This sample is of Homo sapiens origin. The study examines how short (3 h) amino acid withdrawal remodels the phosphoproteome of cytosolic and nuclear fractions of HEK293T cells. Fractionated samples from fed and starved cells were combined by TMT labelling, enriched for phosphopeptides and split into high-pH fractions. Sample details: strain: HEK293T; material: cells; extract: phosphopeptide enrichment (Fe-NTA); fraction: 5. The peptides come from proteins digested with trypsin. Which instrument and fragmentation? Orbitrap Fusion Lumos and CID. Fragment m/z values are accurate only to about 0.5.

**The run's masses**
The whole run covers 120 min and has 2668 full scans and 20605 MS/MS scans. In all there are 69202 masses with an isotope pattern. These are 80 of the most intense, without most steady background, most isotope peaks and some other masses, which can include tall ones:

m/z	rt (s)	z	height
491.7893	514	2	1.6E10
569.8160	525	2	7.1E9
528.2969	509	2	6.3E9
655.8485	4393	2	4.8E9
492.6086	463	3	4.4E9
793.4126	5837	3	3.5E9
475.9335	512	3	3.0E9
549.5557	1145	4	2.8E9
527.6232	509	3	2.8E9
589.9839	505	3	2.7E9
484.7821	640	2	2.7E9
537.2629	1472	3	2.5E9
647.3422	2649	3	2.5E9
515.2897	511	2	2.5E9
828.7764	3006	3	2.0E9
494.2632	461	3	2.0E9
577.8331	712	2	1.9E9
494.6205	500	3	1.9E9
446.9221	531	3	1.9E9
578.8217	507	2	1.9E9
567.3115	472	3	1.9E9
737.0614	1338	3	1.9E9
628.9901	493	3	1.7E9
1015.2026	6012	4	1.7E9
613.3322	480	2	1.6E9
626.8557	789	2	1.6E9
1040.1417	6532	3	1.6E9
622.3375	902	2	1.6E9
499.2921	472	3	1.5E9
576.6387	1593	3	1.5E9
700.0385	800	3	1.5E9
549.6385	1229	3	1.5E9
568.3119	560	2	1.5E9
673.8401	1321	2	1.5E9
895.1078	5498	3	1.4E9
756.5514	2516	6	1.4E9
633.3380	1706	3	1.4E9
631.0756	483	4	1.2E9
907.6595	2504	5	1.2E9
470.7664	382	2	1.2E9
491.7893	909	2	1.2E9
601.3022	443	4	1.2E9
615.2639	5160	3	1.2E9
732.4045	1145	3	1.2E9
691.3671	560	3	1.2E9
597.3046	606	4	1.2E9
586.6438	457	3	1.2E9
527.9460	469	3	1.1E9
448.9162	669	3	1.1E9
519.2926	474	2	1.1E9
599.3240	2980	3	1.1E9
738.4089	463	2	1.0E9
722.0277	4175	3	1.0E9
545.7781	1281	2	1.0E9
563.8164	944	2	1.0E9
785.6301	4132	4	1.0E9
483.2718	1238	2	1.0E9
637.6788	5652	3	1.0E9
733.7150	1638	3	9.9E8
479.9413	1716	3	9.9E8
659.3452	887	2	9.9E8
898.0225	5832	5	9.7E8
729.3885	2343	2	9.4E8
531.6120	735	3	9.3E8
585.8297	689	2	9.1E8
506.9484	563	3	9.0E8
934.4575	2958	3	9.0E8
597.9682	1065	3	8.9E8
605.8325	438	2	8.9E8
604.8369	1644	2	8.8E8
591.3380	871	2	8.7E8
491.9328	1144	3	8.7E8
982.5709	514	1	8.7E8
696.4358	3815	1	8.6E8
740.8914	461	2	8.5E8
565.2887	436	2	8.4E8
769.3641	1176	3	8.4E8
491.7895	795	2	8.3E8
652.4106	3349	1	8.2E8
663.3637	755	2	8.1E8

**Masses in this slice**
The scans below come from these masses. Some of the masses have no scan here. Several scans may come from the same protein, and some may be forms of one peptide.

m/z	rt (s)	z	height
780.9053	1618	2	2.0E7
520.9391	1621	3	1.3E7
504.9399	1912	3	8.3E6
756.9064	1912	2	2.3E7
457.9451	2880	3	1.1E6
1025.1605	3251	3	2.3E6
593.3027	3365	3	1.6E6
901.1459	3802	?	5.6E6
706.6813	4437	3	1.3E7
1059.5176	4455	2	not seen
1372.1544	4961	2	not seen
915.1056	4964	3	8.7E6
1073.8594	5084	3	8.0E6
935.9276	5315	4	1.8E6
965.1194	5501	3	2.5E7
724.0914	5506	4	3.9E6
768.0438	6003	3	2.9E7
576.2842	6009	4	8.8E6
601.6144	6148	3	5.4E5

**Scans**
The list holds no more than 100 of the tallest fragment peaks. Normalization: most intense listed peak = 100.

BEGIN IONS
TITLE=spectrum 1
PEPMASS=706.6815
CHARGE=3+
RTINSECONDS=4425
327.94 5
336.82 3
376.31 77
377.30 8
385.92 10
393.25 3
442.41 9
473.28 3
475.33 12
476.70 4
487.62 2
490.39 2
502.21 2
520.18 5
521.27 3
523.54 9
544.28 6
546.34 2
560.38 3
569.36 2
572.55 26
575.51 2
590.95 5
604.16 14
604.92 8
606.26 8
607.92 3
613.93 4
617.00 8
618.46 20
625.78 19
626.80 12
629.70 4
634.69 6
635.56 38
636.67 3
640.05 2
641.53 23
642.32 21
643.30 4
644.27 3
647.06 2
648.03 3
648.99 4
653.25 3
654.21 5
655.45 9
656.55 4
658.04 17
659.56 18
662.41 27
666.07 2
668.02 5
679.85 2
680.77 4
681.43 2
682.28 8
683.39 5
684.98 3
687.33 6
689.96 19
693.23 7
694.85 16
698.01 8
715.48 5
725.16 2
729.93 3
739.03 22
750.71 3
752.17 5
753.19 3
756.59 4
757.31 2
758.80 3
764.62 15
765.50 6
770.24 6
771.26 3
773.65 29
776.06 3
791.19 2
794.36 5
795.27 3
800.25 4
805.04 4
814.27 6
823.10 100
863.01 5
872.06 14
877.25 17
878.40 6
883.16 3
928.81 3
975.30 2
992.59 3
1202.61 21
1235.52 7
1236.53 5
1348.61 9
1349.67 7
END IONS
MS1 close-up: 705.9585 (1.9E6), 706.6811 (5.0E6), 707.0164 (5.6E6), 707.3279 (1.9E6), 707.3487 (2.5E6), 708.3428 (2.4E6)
Labelled peaks: 376.31 [y1], 475.33 [y2], 385.92 [y4++], 442.41 [y5++], 572.55 [y7++], 606.26 [b3], 693.23 [b4], 794.36 [b5], 975.30 [b6], 1235.52 [b8], 618.46 [b8++], 1348.61 [b9], 739.03 [b10++], 872.06 [b12++], 544.28 [y3-H3PO4], 625.78 [b9-H3PO4++], 689.96 [b10-H3PO4++], 773.65 [b11-H3PO4++], 523.54 [y7-H3PO4++ or y6++], 377.30 [y1 isotope], 795.27 [b5 isotope], 1236.53 [b8 isotope], 1349.67 [b9 isotope]
Possible peptides:
* [TMT6plex]-YNVSTT[Phospho]PYLQS[Phospho]VK[TMT6plex] (confidence 95%)

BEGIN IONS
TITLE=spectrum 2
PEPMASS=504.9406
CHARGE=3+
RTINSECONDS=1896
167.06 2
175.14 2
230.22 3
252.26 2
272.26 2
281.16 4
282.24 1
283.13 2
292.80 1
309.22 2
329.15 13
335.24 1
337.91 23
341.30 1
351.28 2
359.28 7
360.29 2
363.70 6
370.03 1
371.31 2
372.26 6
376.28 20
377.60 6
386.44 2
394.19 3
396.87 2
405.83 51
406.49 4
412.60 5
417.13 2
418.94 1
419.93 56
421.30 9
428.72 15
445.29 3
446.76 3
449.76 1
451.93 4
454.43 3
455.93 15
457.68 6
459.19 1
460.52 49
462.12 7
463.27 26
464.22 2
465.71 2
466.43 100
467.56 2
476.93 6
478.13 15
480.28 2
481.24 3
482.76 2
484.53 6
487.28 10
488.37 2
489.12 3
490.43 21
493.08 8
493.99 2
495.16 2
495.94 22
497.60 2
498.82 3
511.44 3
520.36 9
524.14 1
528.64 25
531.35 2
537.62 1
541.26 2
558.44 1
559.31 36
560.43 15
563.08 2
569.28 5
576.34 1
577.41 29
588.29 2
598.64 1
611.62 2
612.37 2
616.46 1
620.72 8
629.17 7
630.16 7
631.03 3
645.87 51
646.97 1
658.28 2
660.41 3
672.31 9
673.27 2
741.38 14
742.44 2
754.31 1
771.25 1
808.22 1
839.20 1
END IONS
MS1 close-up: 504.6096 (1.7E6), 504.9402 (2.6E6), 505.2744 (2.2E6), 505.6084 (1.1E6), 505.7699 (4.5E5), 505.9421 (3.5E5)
Labelled peaks: 376.28 [y1], 463.27 [y2], 577.41 [y3], 337.91 [y4++], 421.30 [y5++], 559.31 [b3], 672.31 [b4], 569.28 [b8++], 359.28 [y1-NH3], 445.29 [y2-H2O], 372.26 [y5-H3PO4++], 428.72 [y6-H3PO4++], 741.38 [b5-H3PO4], 371.31 [b5-H3PO4++], 476.93 [b7-H3PO4++], 520.36 [b8-H3PO4++], 531.35 [a3], 329.15 [y4-NH3++ or y4-H2O++], 419.93 [b6-H3PO4++ or b5++], 478.13 [y6++ or y7-H3PO4++], 360.29 [y1-NH3 isotope], 464.22 [y2 isotope], 560.43 [b3 isotope], 673.27 [b4 isotope], 742.44 [b5-H3PO4 isotope]
Possible peptides:
* [TMT6plex]-TEVLS[Phospho]PNSK[TMT6plex] (confidence 99%)

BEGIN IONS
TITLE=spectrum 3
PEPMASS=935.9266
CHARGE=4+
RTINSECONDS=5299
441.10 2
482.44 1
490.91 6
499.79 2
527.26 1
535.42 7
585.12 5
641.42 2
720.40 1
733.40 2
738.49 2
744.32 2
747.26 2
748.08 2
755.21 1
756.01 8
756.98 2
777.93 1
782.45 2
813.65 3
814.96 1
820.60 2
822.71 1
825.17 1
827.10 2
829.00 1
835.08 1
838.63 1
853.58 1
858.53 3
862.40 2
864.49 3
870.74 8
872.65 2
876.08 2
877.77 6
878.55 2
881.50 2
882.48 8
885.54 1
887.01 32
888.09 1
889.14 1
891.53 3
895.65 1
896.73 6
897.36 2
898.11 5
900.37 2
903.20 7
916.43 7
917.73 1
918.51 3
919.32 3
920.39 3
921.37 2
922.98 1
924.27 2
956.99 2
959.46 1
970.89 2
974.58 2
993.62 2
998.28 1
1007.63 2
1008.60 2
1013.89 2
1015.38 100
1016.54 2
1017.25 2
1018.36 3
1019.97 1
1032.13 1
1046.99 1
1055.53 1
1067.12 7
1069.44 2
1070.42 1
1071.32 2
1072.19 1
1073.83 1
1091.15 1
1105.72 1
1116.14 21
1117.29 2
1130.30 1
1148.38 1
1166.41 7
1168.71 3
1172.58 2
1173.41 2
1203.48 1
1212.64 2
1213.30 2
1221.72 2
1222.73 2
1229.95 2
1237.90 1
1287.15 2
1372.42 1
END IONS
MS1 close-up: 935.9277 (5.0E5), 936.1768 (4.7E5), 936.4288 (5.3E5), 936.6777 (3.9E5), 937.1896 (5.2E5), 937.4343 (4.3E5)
Labelled peaks: 1116.14 [y18++], 1166.41 [y19++], 1015.38 [y26+++], 1168.71 [b9], 1018.36 [y17-H3PO4++], 1067.12 [y18-H3PO4++], 882.48 [b6-NH3]
Possible peptides:
* [TMT6plex]-IINQNSVAVLQTPPDIQS[Phospho]EHSRDGEMDDS[Phospho]R (confidence 25%)
* [TMT6plex]-IINQNSVAVLQTPPDIQSEHS[Phospho]RDGEMDDS[Phospho]R (confidence 25%)
* [TMT6plex]-IINQNSVAVLQTPPDIQS[Phospho]EHS[Phospho]RDGEMDDSR (confidence 15%)
* [TMT6plex]-IINQNSVAVLQT[Phospho]PPDIQSEHSRDGEMDDS[Phospho]R (confidence 5%)

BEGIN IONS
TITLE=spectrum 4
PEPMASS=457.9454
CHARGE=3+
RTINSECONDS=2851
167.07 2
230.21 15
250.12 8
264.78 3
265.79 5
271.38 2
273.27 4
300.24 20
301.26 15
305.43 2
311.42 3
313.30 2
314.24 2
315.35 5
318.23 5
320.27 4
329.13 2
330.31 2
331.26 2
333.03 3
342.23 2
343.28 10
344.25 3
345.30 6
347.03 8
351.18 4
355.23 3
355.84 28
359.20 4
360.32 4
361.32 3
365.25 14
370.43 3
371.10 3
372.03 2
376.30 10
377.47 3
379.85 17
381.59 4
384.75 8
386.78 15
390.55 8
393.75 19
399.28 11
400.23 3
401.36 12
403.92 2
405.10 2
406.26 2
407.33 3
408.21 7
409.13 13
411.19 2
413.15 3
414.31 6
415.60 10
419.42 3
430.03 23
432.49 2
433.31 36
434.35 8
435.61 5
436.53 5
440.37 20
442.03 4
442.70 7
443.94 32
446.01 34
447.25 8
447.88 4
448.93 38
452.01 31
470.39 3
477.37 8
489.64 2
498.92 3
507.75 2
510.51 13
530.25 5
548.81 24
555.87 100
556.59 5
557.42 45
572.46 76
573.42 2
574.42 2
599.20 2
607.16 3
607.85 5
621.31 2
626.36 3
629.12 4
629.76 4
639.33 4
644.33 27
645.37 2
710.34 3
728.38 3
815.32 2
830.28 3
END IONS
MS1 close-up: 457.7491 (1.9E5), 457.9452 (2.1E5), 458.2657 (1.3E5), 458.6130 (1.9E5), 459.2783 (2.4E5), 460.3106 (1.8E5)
Labelled peaks: 376.30 [y1], 433.31 [y2], 530.25 [y3], 401.36 [y6++], 448.93 [y7-H2O++], 440.37 [b2-H2O], 452.01 [precursor-H2O+++], 377.47 [y1 isotope], 434.35 [y2 isotope]
Possible peptides:
* [TMT6plex]-EVIDGVPGK[TMT6plex] (confidence 50%)

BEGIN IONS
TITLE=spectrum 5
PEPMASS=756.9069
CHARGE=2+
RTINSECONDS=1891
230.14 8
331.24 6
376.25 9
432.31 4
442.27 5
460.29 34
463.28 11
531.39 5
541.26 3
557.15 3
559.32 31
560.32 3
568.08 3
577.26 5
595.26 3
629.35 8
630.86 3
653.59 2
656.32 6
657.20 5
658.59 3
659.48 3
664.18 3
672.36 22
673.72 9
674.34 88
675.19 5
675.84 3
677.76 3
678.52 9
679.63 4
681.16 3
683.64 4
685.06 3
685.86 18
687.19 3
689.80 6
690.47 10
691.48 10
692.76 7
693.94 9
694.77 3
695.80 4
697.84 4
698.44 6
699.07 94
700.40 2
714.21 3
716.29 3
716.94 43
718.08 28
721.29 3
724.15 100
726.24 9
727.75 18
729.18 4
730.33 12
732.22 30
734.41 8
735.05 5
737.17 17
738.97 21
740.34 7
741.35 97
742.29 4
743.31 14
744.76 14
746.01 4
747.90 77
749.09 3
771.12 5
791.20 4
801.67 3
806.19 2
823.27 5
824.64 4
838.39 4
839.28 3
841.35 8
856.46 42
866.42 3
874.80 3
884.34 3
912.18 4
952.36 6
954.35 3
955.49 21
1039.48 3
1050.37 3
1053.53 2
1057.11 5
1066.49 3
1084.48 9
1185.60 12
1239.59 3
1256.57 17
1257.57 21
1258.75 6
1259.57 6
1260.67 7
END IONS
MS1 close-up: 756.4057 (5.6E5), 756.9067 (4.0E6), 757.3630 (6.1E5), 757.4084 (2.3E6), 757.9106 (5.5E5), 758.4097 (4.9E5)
Same neutral mass as scan 2, at another charge and at about the same time. Recurring here: scan 2's b3, b4, y1, y2 and y3.
Labelled peaks: 376.25 [y1], 463.28 [y2], 577.26 [y3], 674.34 [y4], 841.35 [y5], 1053.53 [y7], 331.24 [b1], 460.29 [b2], 559.32 [b3], 672.36 [b4], 656.32 [y4-H2O], 743.31 [y5-H3PO4], 823.27 [y5-H2O], 856.46 [y6-H3PO4], 955.49 [y7-H3PO4], 1084.48 [y8-H3PO4], 442.27 [b2-H2O], 541.26 [b3-H2O], 741.35 [b5-H3PO4], 838.39 [b6-H3PO4], 1039.48 [b8-H3PO4], 432.31 [a2], 531.39 [a3], 747.90 [precursor-H2O++], 675.19 [y4 isotope], 742.29 [b5-H3PO4 isotope]
Possible peptides:
* [TMT6plex]-TEVLS[Phospho]PNSK[TMT6plex] (confidence 99%)

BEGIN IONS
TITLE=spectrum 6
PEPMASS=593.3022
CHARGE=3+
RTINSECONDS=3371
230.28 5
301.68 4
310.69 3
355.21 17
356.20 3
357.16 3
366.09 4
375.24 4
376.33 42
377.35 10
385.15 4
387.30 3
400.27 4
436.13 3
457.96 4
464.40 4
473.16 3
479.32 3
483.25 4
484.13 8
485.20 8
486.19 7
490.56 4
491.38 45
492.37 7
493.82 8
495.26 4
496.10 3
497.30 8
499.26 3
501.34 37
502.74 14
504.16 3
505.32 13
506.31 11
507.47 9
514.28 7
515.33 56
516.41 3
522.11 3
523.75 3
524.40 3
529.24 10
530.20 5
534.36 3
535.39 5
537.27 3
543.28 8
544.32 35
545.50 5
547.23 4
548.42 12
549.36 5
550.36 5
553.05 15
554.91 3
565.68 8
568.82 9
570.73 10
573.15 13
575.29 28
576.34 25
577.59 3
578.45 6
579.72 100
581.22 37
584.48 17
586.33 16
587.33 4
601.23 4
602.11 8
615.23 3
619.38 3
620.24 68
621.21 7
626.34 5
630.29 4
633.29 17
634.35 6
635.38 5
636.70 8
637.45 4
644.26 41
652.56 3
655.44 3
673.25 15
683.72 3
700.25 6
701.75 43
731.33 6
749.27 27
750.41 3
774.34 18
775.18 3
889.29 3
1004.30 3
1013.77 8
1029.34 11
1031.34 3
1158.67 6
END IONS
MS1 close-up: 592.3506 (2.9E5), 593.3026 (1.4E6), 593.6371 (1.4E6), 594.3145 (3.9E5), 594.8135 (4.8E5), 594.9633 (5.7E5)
Labelled peaks: 376.33 [y1], 491.38 [y2], 620.24 [y3], 749.27 [y4], 1004.30 [y7], 502.74 [y7++], 553.05 [y8++], 400.27 [b2], 586.33 [b3], 673.25 [b4], 774.34 [b5], 1029.34 [b8], 515.33 [b8++], 579.72 [b9++], 644.26 [b10++], 701.75 [b11++], 731.33 [y4-H2O], 544.32 [y8-H2O++], 570.73 [b9-H2O++], 377.35 [y1 isotope], 492.37 [y2 isotope], 587.33 [b3 isotope], 621.21 [y3 isotope], 750.41 [y4 isotope], 775.18 [b5 isotope]
Possible peptides:
* [TMT6plex]-GLWSTDS[Dehydrated]AEEDK[TMT6plex] (confidence 65%)
* [TMT6plex]-GLWSTD[Dehydrated]SAEEDK[TMT6plex] (confidence 25%)

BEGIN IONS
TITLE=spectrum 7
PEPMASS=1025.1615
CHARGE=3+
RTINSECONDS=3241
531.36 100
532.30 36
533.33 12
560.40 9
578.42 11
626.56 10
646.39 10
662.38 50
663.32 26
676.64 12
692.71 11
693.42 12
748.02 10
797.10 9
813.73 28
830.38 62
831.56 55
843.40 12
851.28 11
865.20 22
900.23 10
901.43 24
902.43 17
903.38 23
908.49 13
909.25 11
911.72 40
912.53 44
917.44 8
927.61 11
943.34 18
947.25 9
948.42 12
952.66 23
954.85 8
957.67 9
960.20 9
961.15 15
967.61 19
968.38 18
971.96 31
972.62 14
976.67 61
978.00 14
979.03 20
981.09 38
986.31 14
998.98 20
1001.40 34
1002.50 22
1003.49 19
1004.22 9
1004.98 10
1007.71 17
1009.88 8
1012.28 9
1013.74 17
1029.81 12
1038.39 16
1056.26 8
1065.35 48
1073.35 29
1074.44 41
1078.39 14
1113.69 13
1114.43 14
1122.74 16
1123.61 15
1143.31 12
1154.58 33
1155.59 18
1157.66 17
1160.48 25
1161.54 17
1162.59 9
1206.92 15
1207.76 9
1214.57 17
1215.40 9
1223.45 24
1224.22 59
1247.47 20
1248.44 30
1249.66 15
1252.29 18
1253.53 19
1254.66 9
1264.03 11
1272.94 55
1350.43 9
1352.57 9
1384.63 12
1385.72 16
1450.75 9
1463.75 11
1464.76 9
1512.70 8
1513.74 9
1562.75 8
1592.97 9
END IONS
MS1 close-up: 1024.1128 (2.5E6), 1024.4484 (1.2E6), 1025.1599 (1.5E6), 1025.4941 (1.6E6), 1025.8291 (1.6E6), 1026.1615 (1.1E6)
Labelled peaks: 531.36 [y5], 646.39 [y6], 830.38 [y8], 901.43 [y9], 1160.48 [y12], 1247.47 [y13], 1384.63 [y14], 692.71 [y14++], 1512.70 [y15], 911.72 [y18++], 947.25 [y19++], 662.38 [b4], 917.44 [b7], 957.67 [b16++], 1001.40 [b17++], 1122.74 [b20++], 1214.57 [b22++], 1154.58 [b10-H3PO4], 1463.75 [b13-H3PO4], 908.49 [b16-H3PO4++], 1073.35 [y11 or b20-H3PO4++], 532.30 [y5 isotope], 663.32 [b4 isotope], 902.43 [y9 isotope], 1155.59 [b10-H3PO4 isotope], 1161.54 [y12 isotope], 1464.76 [b13-H3PO4 isotope], 1513.74 [y15 isotope]
Possible peptides:
* [TMT6plex]-ESSEPTGS[Phospho]PAPVIQHSSATAPSN[Deamidated]GLSVR (confidence 80%)

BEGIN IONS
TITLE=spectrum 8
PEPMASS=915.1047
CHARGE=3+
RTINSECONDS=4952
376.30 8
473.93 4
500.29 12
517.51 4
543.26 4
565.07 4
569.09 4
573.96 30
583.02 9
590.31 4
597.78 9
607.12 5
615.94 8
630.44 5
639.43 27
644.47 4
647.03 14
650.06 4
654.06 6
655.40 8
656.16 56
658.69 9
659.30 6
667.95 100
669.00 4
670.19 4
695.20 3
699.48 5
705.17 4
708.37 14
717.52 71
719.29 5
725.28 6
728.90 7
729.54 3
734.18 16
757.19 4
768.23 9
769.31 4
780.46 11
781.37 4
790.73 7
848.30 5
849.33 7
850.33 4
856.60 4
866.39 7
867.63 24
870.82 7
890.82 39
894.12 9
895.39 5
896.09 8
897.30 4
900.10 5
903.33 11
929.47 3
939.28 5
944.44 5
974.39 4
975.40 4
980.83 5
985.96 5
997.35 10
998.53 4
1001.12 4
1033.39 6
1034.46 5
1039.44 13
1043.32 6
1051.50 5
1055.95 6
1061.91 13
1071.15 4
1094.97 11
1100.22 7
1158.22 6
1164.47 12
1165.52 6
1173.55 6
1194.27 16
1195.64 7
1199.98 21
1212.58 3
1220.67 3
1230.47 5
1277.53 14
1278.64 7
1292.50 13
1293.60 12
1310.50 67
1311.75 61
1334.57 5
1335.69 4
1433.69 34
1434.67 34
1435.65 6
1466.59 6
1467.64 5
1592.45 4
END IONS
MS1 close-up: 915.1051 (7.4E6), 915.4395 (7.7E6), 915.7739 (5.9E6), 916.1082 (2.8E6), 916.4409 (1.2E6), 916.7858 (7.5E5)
Labelled peaks: 500.29 [y4], 768.23 [y6], 997.35 [y8], 1310.50 [y11], 656.16 [y11++], 1466.59 [y13], 734.18 [y13++], 890.82 [y16++], 780.46 [b5], 1051.50 [b8], 1164.47 [b9], 1277.53 [b10], 639.43 [b10++], 1334.57 [b11], 667.95 [b11++], 1433.69 [b12], 717.52 [b12++], 1039.44 [b18++], 1212.58 [y11-H3PO4], 1292.50 [y11-H2O], 849.33 [b6-H2O], 1033.39 [b8-H2O], 658.69 [b11-H2O++], 708.37 [b12-H2O++], 769.31 [y6 isotope], 781.37 [b5 isotope], 998.53 [y8 isotope], 1165.52 [b9 isotope], 1278.64 [b10 isotope], 1293.60 [y11-H2O isotope], 1335.69 [b11 isotope], 1434.67 [b12 isotope], 1467.64 [y13 isotope]
Possible peptides:
* [TMT6plex]-SFNSDSPSIIGVPSETQTS[Phospho]PVER (confidence 95%)

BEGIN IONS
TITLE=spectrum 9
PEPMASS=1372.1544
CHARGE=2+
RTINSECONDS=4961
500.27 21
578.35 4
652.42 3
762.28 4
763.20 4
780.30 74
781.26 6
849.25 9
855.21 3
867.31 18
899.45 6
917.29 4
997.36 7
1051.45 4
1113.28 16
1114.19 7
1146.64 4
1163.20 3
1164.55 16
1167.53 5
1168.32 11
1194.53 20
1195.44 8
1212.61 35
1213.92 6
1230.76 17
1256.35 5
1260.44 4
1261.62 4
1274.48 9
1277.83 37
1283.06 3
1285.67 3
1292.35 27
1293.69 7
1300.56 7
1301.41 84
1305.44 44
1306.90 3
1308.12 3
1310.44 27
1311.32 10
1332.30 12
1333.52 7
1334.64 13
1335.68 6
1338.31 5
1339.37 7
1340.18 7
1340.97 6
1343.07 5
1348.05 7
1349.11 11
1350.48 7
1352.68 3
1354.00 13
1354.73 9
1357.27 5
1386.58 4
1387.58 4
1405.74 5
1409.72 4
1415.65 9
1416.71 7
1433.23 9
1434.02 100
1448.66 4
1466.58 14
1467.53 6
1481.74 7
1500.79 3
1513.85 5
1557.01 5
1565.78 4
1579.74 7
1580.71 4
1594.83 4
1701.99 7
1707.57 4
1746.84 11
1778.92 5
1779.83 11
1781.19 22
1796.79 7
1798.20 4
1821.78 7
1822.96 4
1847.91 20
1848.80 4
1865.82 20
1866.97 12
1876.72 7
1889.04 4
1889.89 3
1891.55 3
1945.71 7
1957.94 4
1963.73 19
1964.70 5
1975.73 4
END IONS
The same neutral mass as scan 8, at another charge and at about the same time. The peaks in common include scan 8's b8, b9, b10, b11, y4, y8, y11 and y13.
Labelled peaks: 500.27 [y4], 997.36 [y8], 1310.44 [y11], 1409.72 [y12], 1466.58 [y13], 1579.74 [y14], 1779.83 [y16], 1963.73 [y18], 578.35 [b3], 780.30 [b5], 867.31 [b6], 1051.45 [b8], 1164.55 [b9], 1277.83 [b10], 1334.64 [b11], 1746.84 [b15], 1847.91 [b16], 899.45 [y8-H3PO4], 1212.61 [y11-H3PO4], 1448.66 [y13-H2O], 1481.74 [y14-H3PO4], 1594.83 [y15-H3PO4], 1778.92 [y17-H3PO4], 1865.82 [y18-H3PO4], 762.28 [b5-H2O], 849.25 [b6-H2O], 1146.64 [b9-H2O], 1415.65 [b12-H2O], 1957.94 [b17-H2O], 1405.74 [a12], 781.26 [b5 isotope], 1311.32 [y11 isotope], 1335.68 [b11 isotope], 1467.53 [y13 isotope], 1580.71 [y14 isotope], 1848.80 [b16 isotope], 1866.97 [y18-H3PO4 isotope], 1964.70 [y18 isotope]
Possible peptides:
* [TMT6plex]-SFNSDSPSIIGVPSETQTS[Phospho]PVER (confidence 85%)
* [TMT6plex]-SFNSDSPSIIGVPSETQT[Phospho]SPVER (confidence 10%)

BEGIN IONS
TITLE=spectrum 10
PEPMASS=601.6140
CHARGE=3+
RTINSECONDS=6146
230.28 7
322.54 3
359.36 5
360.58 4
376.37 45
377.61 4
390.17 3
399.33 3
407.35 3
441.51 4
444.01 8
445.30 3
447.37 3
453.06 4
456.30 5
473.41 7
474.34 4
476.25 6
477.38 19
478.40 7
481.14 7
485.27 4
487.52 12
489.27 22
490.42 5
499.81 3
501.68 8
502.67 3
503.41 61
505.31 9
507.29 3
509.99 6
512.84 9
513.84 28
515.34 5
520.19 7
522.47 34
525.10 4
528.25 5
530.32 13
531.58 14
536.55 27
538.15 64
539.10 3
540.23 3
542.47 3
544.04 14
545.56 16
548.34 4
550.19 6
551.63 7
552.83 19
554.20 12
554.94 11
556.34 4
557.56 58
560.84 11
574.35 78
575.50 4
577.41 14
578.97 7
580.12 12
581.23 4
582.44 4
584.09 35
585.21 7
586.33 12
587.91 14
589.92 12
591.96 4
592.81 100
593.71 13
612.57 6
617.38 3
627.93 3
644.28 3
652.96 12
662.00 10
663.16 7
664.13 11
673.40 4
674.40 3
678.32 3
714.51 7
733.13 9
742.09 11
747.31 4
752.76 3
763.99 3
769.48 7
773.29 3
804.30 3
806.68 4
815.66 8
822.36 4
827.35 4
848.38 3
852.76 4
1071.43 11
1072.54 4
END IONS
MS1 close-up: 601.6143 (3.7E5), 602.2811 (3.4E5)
Labelled peaks: 376.37 [y1], 477.38 [y2], 662.00 [y9++], 742.09 [y10++], 481.14 [b3], 580.12 [b4], 664.13 [b10++], 512.84 [y7-H2O++], 652.96 [y9-H2O++], 581.23 [b4 isotope]
Possible peptides:
* [Acetyl]-MFC[Carbamidomethyl]VT[Phospho]PPELETK[TMT6plex] (confidence 75%)

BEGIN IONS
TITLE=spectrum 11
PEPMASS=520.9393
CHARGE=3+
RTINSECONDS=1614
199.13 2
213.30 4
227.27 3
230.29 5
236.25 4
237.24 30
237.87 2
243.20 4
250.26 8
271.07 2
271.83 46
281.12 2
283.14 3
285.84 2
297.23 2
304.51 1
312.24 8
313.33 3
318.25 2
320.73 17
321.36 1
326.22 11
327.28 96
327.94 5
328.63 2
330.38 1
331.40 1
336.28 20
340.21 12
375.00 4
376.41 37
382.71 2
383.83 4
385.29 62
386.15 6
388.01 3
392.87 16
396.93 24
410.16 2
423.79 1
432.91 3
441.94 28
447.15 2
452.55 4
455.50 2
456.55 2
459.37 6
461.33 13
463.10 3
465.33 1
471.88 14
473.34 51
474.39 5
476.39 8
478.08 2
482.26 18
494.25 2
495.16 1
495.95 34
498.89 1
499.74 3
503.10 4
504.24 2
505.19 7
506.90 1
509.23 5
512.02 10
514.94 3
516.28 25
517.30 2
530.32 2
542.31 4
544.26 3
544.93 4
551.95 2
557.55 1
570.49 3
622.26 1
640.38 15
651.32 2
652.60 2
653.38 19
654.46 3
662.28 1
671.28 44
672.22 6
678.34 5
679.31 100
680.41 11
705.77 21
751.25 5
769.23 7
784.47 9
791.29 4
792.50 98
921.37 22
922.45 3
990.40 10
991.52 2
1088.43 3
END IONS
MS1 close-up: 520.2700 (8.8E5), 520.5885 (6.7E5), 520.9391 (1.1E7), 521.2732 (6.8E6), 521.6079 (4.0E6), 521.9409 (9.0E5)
Labelled peaks: 376.41 [y1], 473.34 [y2], 237.24 [y2++], 640.38 [y3], 320.73 [y3++], 385.29 [y4++], 441.94 [y5++], 459.37 [b2], 516.28 [b3], 679.31 [b4], 340.21 [b4++], 792.50 [b5], 396.93 [b5++], 921.37 [b6], 461.33 [b6++], 1088.43 [b7], 542.31 [y3-H3PO4], 271.83 [y3-H3PO4++], 336.28 [y4-H3PO4++], 784.47 [y5-H3PO4], 392.87 [y5-H3PO4++], 495.95 [b7-H3PO4++], 544.26 [b8-H3PO4++], 517.30 [b3 isotope], 680.41 [b4 isotope], 922.45 [b6 isotope]
Possible peptides:
* [TMT6plex]-TQGYLES[Phospho]PK[TMT6plex] (confidence 99%)

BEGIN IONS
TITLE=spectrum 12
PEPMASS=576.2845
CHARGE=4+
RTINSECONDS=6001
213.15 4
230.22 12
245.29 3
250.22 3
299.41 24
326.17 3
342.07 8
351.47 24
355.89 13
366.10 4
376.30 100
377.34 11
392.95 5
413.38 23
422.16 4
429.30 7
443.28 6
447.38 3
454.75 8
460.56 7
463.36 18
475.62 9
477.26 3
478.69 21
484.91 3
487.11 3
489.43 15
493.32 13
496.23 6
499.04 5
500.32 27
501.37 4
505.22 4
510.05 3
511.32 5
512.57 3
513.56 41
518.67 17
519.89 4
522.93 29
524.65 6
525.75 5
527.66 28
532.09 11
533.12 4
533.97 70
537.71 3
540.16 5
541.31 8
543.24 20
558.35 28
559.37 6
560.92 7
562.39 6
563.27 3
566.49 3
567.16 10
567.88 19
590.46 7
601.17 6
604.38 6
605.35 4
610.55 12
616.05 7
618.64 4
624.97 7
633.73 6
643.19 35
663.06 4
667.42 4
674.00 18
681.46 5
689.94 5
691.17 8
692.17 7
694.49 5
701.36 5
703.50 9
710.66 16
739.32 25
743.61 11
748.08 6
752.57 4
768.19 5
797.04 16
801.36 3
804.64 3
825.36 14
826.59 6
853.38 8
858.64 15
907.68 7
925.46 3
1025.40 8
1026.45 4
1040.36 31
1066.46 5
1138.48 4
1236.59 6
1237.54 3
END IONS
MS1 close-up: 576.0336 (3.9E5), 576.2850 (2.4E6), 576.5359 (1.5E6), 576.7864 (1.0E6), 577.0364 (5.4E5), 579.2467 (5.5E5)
Labelled peaks: 376.30 [y1], 489.43 [y2], 604.38 [y3], 701.36 [y4], 351.47 [y4++], 1066.46 [y7], 533.97 [y7++], 590.46 [y8++], 674.00 [y9++], 739.32 [y10++], 797.04 [y11++], 443.28 [b3], 500.32 [b4], 299.41 [b5++], 355.89 [b6++], 825.36 [b7], 413.38 [b7++], 478.69 [b8++], 1236.59 [b10], 541.31 [y8-H3PO4++], 624.97 [y9-H3PO4++], 513.56 [b9-H3PO4++], 858.64 [b15-H3PO4++], 377.34 [y1 isotope], 501.37 [b4 isotope], 1237.54 [b10 isotope]
Possible peptides:
* [TMT6plex]-AAAGPLDMS[Phospho]LPST[Phospho]PDIK[TMT6plex] (confidence 80%)
* [TMT6plex]-AAAGPLDMS[Phospho]LPS[Phospho]TPDIK[TMT6plex] (confidence 15%)

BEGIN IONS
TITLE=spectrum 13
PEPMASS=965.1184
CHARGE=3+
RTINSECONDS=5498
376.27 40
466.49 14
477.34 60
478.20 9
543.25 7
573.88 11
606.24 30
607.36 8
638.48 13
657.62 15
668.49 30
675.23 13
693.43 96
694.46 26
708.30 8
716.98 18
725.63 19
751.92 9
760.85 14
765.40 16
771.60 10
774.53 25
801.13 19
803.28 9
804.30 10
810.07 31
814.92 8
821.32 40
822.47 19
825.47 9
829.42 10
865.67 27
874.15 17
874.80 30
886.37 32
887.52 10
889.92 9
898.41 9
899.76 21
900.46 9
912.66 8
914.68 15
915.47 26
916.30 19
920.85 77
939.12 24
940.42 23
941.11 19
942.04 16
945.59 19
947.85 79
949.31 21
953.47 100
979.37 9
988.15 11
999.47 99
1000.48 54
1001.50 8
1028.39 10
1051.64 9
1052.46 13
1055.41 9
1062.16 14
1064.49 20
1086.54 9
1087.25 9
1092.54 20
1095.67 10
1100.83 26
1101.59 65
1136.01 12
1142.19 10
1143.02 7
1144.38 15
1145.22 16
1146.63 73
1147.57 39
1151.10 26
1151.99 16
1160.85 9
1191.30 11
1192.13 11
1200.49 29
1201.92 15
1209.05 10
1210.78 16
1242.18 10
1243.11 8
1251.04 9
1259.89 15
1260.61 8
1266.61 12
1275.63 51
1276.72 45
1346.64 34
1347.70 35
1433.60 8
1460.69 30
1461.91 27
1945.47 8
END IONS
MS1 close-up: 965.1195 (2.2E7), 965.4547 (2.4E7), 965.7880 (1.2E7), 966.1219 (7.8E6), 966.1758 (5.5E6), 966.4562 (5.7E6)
Labelled peaks: 376.27 [y1], 477.34 [y2], 606.24 [y3], 693.43 [y4], 821.32 [y5], 949.31 [y6], 1064.49 [y7], 1266.61 [y9], 1433.60 [y10], 774.53 [y11++], 810.07 [y12++], 874.80 [y13++], 947.85 [y14++], 1062.16 [y16++], 543.25 [b3], 886.37 [b6], 999.47 [b7], 1146.63 [b8], 1275.63 [b9], 1346.64 [b10], 1460.69 [b11], 915.47 [b14++], 1100.83 [b17++], 1144.38 [b18++], 1209.05 [b19++], 1259.89 [b20++], 675.23 [y4-H2O], 803.28 [y5-H2O], 804.30 [y5-NH3], 668.49 [y10-H3PO4++], 760.85 [y12-H3PO4++], 825.47 [y13-H3PO4++], 988.15 [b16-H3PO4++], 1095.67 [b18-H3PO4++], 1210.78 [b20-H3PO4++], 765.40 [b12-H3PO4++ or y11-H2O++], 478.20 [y2 isotope], 607.36 [y3 isotope], 694.46 [y4 isotope], 822.47 [y5 isotope], 887.52 [b6 isotope], 1000.48 [b7 isotope], 1147.57 [b8 isotope], 1276.72 [b9 isotope], 1347.70 [b10 isotope]
Possible peptides:
* [TMT6plex]-LSLNNDIFEANS[Phospho]DSDQQSETK[TMT6plex] (confidence 98%)

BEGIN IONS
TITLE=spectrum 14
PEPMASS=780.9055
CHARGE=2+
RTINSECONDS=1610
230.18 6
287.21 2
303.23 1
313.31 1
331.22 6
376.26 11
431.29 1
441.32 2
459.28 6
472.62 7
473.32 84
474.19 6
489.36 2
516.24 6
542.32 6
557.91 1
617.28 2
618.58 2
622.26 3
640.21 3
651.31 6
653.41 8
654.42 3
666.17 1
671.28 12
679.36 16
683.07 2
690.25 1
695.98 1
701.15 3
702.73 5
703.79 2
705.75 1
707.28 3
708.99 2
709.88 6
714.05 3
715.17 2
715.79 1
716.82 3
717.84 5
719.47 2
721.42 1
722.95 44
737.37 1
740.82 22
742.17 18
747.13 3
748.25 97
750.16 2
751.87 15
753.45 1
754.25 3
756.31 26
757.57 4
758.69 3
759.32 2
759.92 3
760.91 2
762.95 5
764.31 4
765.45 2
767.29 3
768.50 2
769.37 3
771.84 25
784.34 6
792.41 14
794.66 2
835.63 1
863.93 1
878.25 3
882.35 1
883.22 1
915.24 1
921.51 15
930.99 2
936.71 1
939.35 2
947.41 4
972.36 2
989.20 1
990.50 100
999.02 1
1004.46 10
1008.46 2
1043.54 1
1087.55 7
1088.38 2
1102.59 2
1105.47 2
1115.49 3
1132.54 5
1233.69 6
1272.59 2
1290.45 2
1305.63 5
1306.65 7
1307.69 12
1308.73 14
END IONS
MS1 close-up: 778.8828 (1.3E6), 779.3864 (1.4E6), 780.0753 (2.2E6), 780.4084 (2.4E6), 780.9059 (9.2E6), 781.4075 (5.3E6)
The same neutral mass as scan 11, in a different charge state and at about the same time. Recurring here: that scan's b2, b3, b4, b5, b6, y1, y2 and y3.
Labelled peaks: 376.26 [y1], 473.32 [y2], 640.21 [y3], 769.37 [y4], 1102.59 [y7], 331.22 [b1], 459.28 [b2], 516.24 [b3], 679.36 [b4], 792.41 [b5], 921.51 [b6], 542.32 [y3-H3PO4], 622.26 [y3-H2O], 671.28 [y4-H3PO4], 1004.46 [y7-H3PO4], 1132.54 [y8-H3PO4], 990.50 [b7-H3PO4], 1087.55 [b8-H3PO4], 651.31 [a4], 771.84 [precursor-H2O++], 474.19 [y2 isotope], 1088.38 [b8-H3PO4 isotope]
Possible peptides:
* [TMT6plex]-TQGYLES[Phospho]PK[TMT6plex] (confidence 99%)

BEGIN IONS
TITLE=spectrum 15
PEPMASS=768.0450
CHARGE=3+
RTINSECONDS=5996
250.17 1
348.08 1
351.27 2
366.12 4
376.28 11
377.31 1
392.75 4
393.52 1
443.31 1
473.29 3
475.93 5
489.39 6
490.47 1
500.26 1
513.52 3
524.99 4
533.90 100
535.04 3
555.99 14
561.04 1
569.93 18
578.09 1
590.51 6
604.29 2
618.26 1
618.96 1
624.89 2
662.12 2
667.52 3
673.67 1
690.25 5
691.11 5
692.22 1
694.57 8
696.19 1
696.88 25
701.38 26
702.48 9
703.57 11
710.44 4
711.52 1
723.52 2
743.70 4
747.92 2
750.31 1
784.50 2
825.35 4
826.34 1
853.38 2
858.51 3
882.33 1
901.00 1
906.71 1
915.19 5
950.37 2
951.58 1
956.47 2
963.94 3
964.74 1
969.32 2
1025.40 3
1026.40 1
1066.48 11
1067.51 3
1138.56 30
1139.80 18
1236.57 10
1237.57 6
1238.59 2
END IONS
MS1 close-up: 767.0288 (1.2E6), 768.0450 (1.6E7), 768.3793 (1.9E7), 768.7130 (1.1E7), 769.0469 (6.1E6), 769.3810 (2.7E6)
Labelled peaks: 376.28 [y1], 489.39 [y2], 701.38 [y4], 351.27 [y4++], 1066.48 [y7], 533.90 [y7++], 590.51 [y8++], 710.44 [b6], 825.35 [b7], 956.47 [b8], 1236.57 [b10], 667.52 [b11++], 963.94 [b16++], 784.50 [y5-H3PO4], 392.75 [y5-H3PO4++], 690.25 [y10-H3PO4++], 513.52 [b9-H3PO4++], 1138.56 [b10-H3PO4], 569.93 [b10-H3PO4++], 662.12 [b12-H3PO4++], 858.51 [b15-H3PO4++], 915.19 [b16-H3PO4++], 377.31 [y1 isotope], 490.47 [y2 isotope], 702.48 [y4 isotope], 711.52 [b6 isotope], 826.34 [b7 isotope], 1067.51 [y7 isotope], 1237.57 [b10 isotope]
Possible peptides:
* [TMT6plex]-AAAGPLDMS[Phospho]LPST[Phospho]PDIK[TMT6plex] (confidence 95%)

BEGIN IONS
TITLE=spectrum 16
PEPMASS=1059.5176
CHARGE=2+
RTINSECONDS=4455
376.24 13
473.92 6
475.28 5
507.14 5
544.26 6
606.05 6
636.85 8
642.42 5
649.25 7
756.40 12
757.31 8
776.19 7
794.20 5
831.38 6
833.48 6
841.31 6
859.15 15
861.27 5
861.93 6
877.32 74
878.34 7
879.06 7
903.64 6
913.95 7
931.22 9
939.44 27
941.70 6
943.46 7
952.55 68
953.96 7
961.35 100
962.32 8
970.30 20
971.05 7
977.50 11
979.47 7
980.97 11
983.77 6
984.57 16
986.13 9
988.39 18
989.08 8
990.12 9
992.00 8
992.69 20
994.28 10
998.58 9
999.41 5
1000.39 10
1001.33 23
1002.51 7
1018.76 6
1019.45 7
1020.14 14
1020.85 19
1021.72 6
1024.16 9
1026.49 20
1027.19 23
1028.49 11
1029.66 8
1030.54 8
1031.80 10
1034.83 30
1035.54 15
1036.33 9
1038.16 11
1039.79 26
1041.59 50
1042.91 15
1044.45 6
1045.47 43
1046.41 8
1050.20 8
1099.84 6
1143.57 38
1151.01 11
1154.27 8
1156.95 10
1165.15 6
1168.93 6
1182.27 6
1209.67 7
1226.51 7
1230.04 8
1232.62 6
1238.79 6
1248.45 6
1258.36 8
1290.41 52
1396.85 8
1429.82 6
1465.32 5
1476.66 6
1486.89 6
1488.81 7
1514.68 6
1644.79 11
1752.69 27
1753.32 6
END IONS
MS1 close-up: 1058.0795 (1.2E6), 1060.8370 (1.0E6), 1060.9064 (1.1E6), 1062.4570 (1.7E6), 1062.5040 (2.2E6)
Labelled peaks: 376.24 [y1], 475.28 [y2], 642.42 [y3], 1143.57 [y7], 507.14 [b2], 1476.66 [b10], 544.26 [y3-H3PO4], 1028.49 [y6-H2O], 1045.47 [y7-H3PO4], 1226.51 [y8-H3PO4], 877.32 [b6-H3PO4], 1644.79 [b12-H3PO4], 1044.45 [a7], 878.34 [b6-H3PO4 isotope], 1029.66 [y6-H2O isotope]
Possible peptides:
* [TMT6plex]-YNVSTT[Phospho]PYLQS[Phospho]VK[TMT6plex] (confidence 70%)
* [TMT6plex]-YNVS[Phospho]TTPYLQS[Phospho]VK[TMT6plex] (confidence 20%)
* [TMT6plex]-YNVST[Phospho]TPYLQS[Phospho]VK[TMT6plex] (confidence 5%)

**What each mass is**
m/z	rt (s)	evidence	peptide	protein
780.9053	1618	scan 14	[TMT6plex]-TQGYLES[Phospho]PK[TMT6plex]	ATF7
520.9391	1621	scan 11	[TMT6plex]-TQGYLES[Phospho]PK[TMT6plex]	ATF7
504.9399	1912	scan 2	[TMT6plex]-TEVLS[Phospho]PNSK[TMT6plex]	KMT2C
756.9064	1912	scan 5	[TMT6plex]-TEVLS[Phospho]PNSK[TMT6plex]	KMT2C
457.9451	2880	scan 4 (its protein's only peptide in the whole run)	[TMT6plex]-EVIDGVPGK[TMT6plex] (only a guess)	MYOM1, if the peptide is right (rests on one peptide)
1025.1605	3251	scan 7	[TMT6plex]-ESSEPTGS[Phospho]PAPVIQHSSATAPSN[Deamidated]GLSVR (uncertain)	ATF7, if the peptide is right
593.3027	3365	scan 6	[TMT6plex]-GLWSTDS[Dehydrated]AEEDK[TMT6plex] (site uncertain)	MPHOSPH8
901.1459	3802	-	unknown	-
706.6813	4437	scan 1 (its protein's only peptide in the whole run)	[TMT6plex]-YNVSTT[Phospho]PYLQS[Phospho]VK[TMT6plex]	CKAP2 (rests on one peptide)
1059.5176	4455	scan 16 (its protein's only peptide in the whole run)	[TMT6plex]-YNVSTT[Phospho]PYLQS[Phospho]VK[TMT6plex] (site uncertain)	CKAP2 (rests on one peptide)
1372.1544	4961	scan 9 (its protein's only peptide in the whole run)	[TMT6plex]-SFNSDSPSIIGVPSETQTS[Phospho]PVER (site uncertain)	KIAA1958 (rests on one peptide)
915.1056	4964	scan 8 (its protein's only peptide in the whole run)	[TMT6plex]-SFNSDSPSIIGVPSETQTS[Phospho]PVER	KIAA1958 (rests on one peptide)
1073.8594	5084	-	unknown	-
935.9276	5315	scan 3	[TMT6plex]-IINQNSVAVLQTPPDIQS[Phospho]EHSRDGEMDDS[Phospho]R (only a guess)	KMT2C, if the peptide is right
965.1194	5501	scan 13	[TMT6plex]-LSLNNDIFEANS[Phospho]DSDQQSETK[TMT6plex]	MPHOSPH8
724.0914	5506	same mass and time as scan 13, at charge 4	[TMT6plex]-LSLNNDIFEANS[Phospho]DSDQQSETK[TMT6plex]	MPHOSPH8
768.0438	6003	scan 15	[TMT6plex]-AAAGPLDMS[Phospho]LPST[Phospho]PDIK[TMT6plex]	ATF7
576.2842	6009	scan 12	[TMT6plex]-AAAGPLDMS[Phospho]LPST[Phospho]PDIK[TMT6plex] (site uncertain)	ATF7
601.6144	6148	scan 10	[Acetyl]-MFC[Carbamidomethyl]VT[Phospho]PPELETK[TMT6plex] (uncertain)	PRPSAP2, if the peptide is right

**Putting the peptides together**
- Scans 6 and 13: 2 peptides of M-phase phosphoprotein 8 (MPHOSPH8, Q99549). These scans cover residues 125-145 and 397-408 of its 860 residues.
- Scans 11, 12, 14 and 15: 2 peptides of Cyclic AMP-dependent transcription factor ATF-7 (ATF7, P17544). These scans cover residues 89-105 and 407-415 of its 483 residues. Scan 7 may belong here too.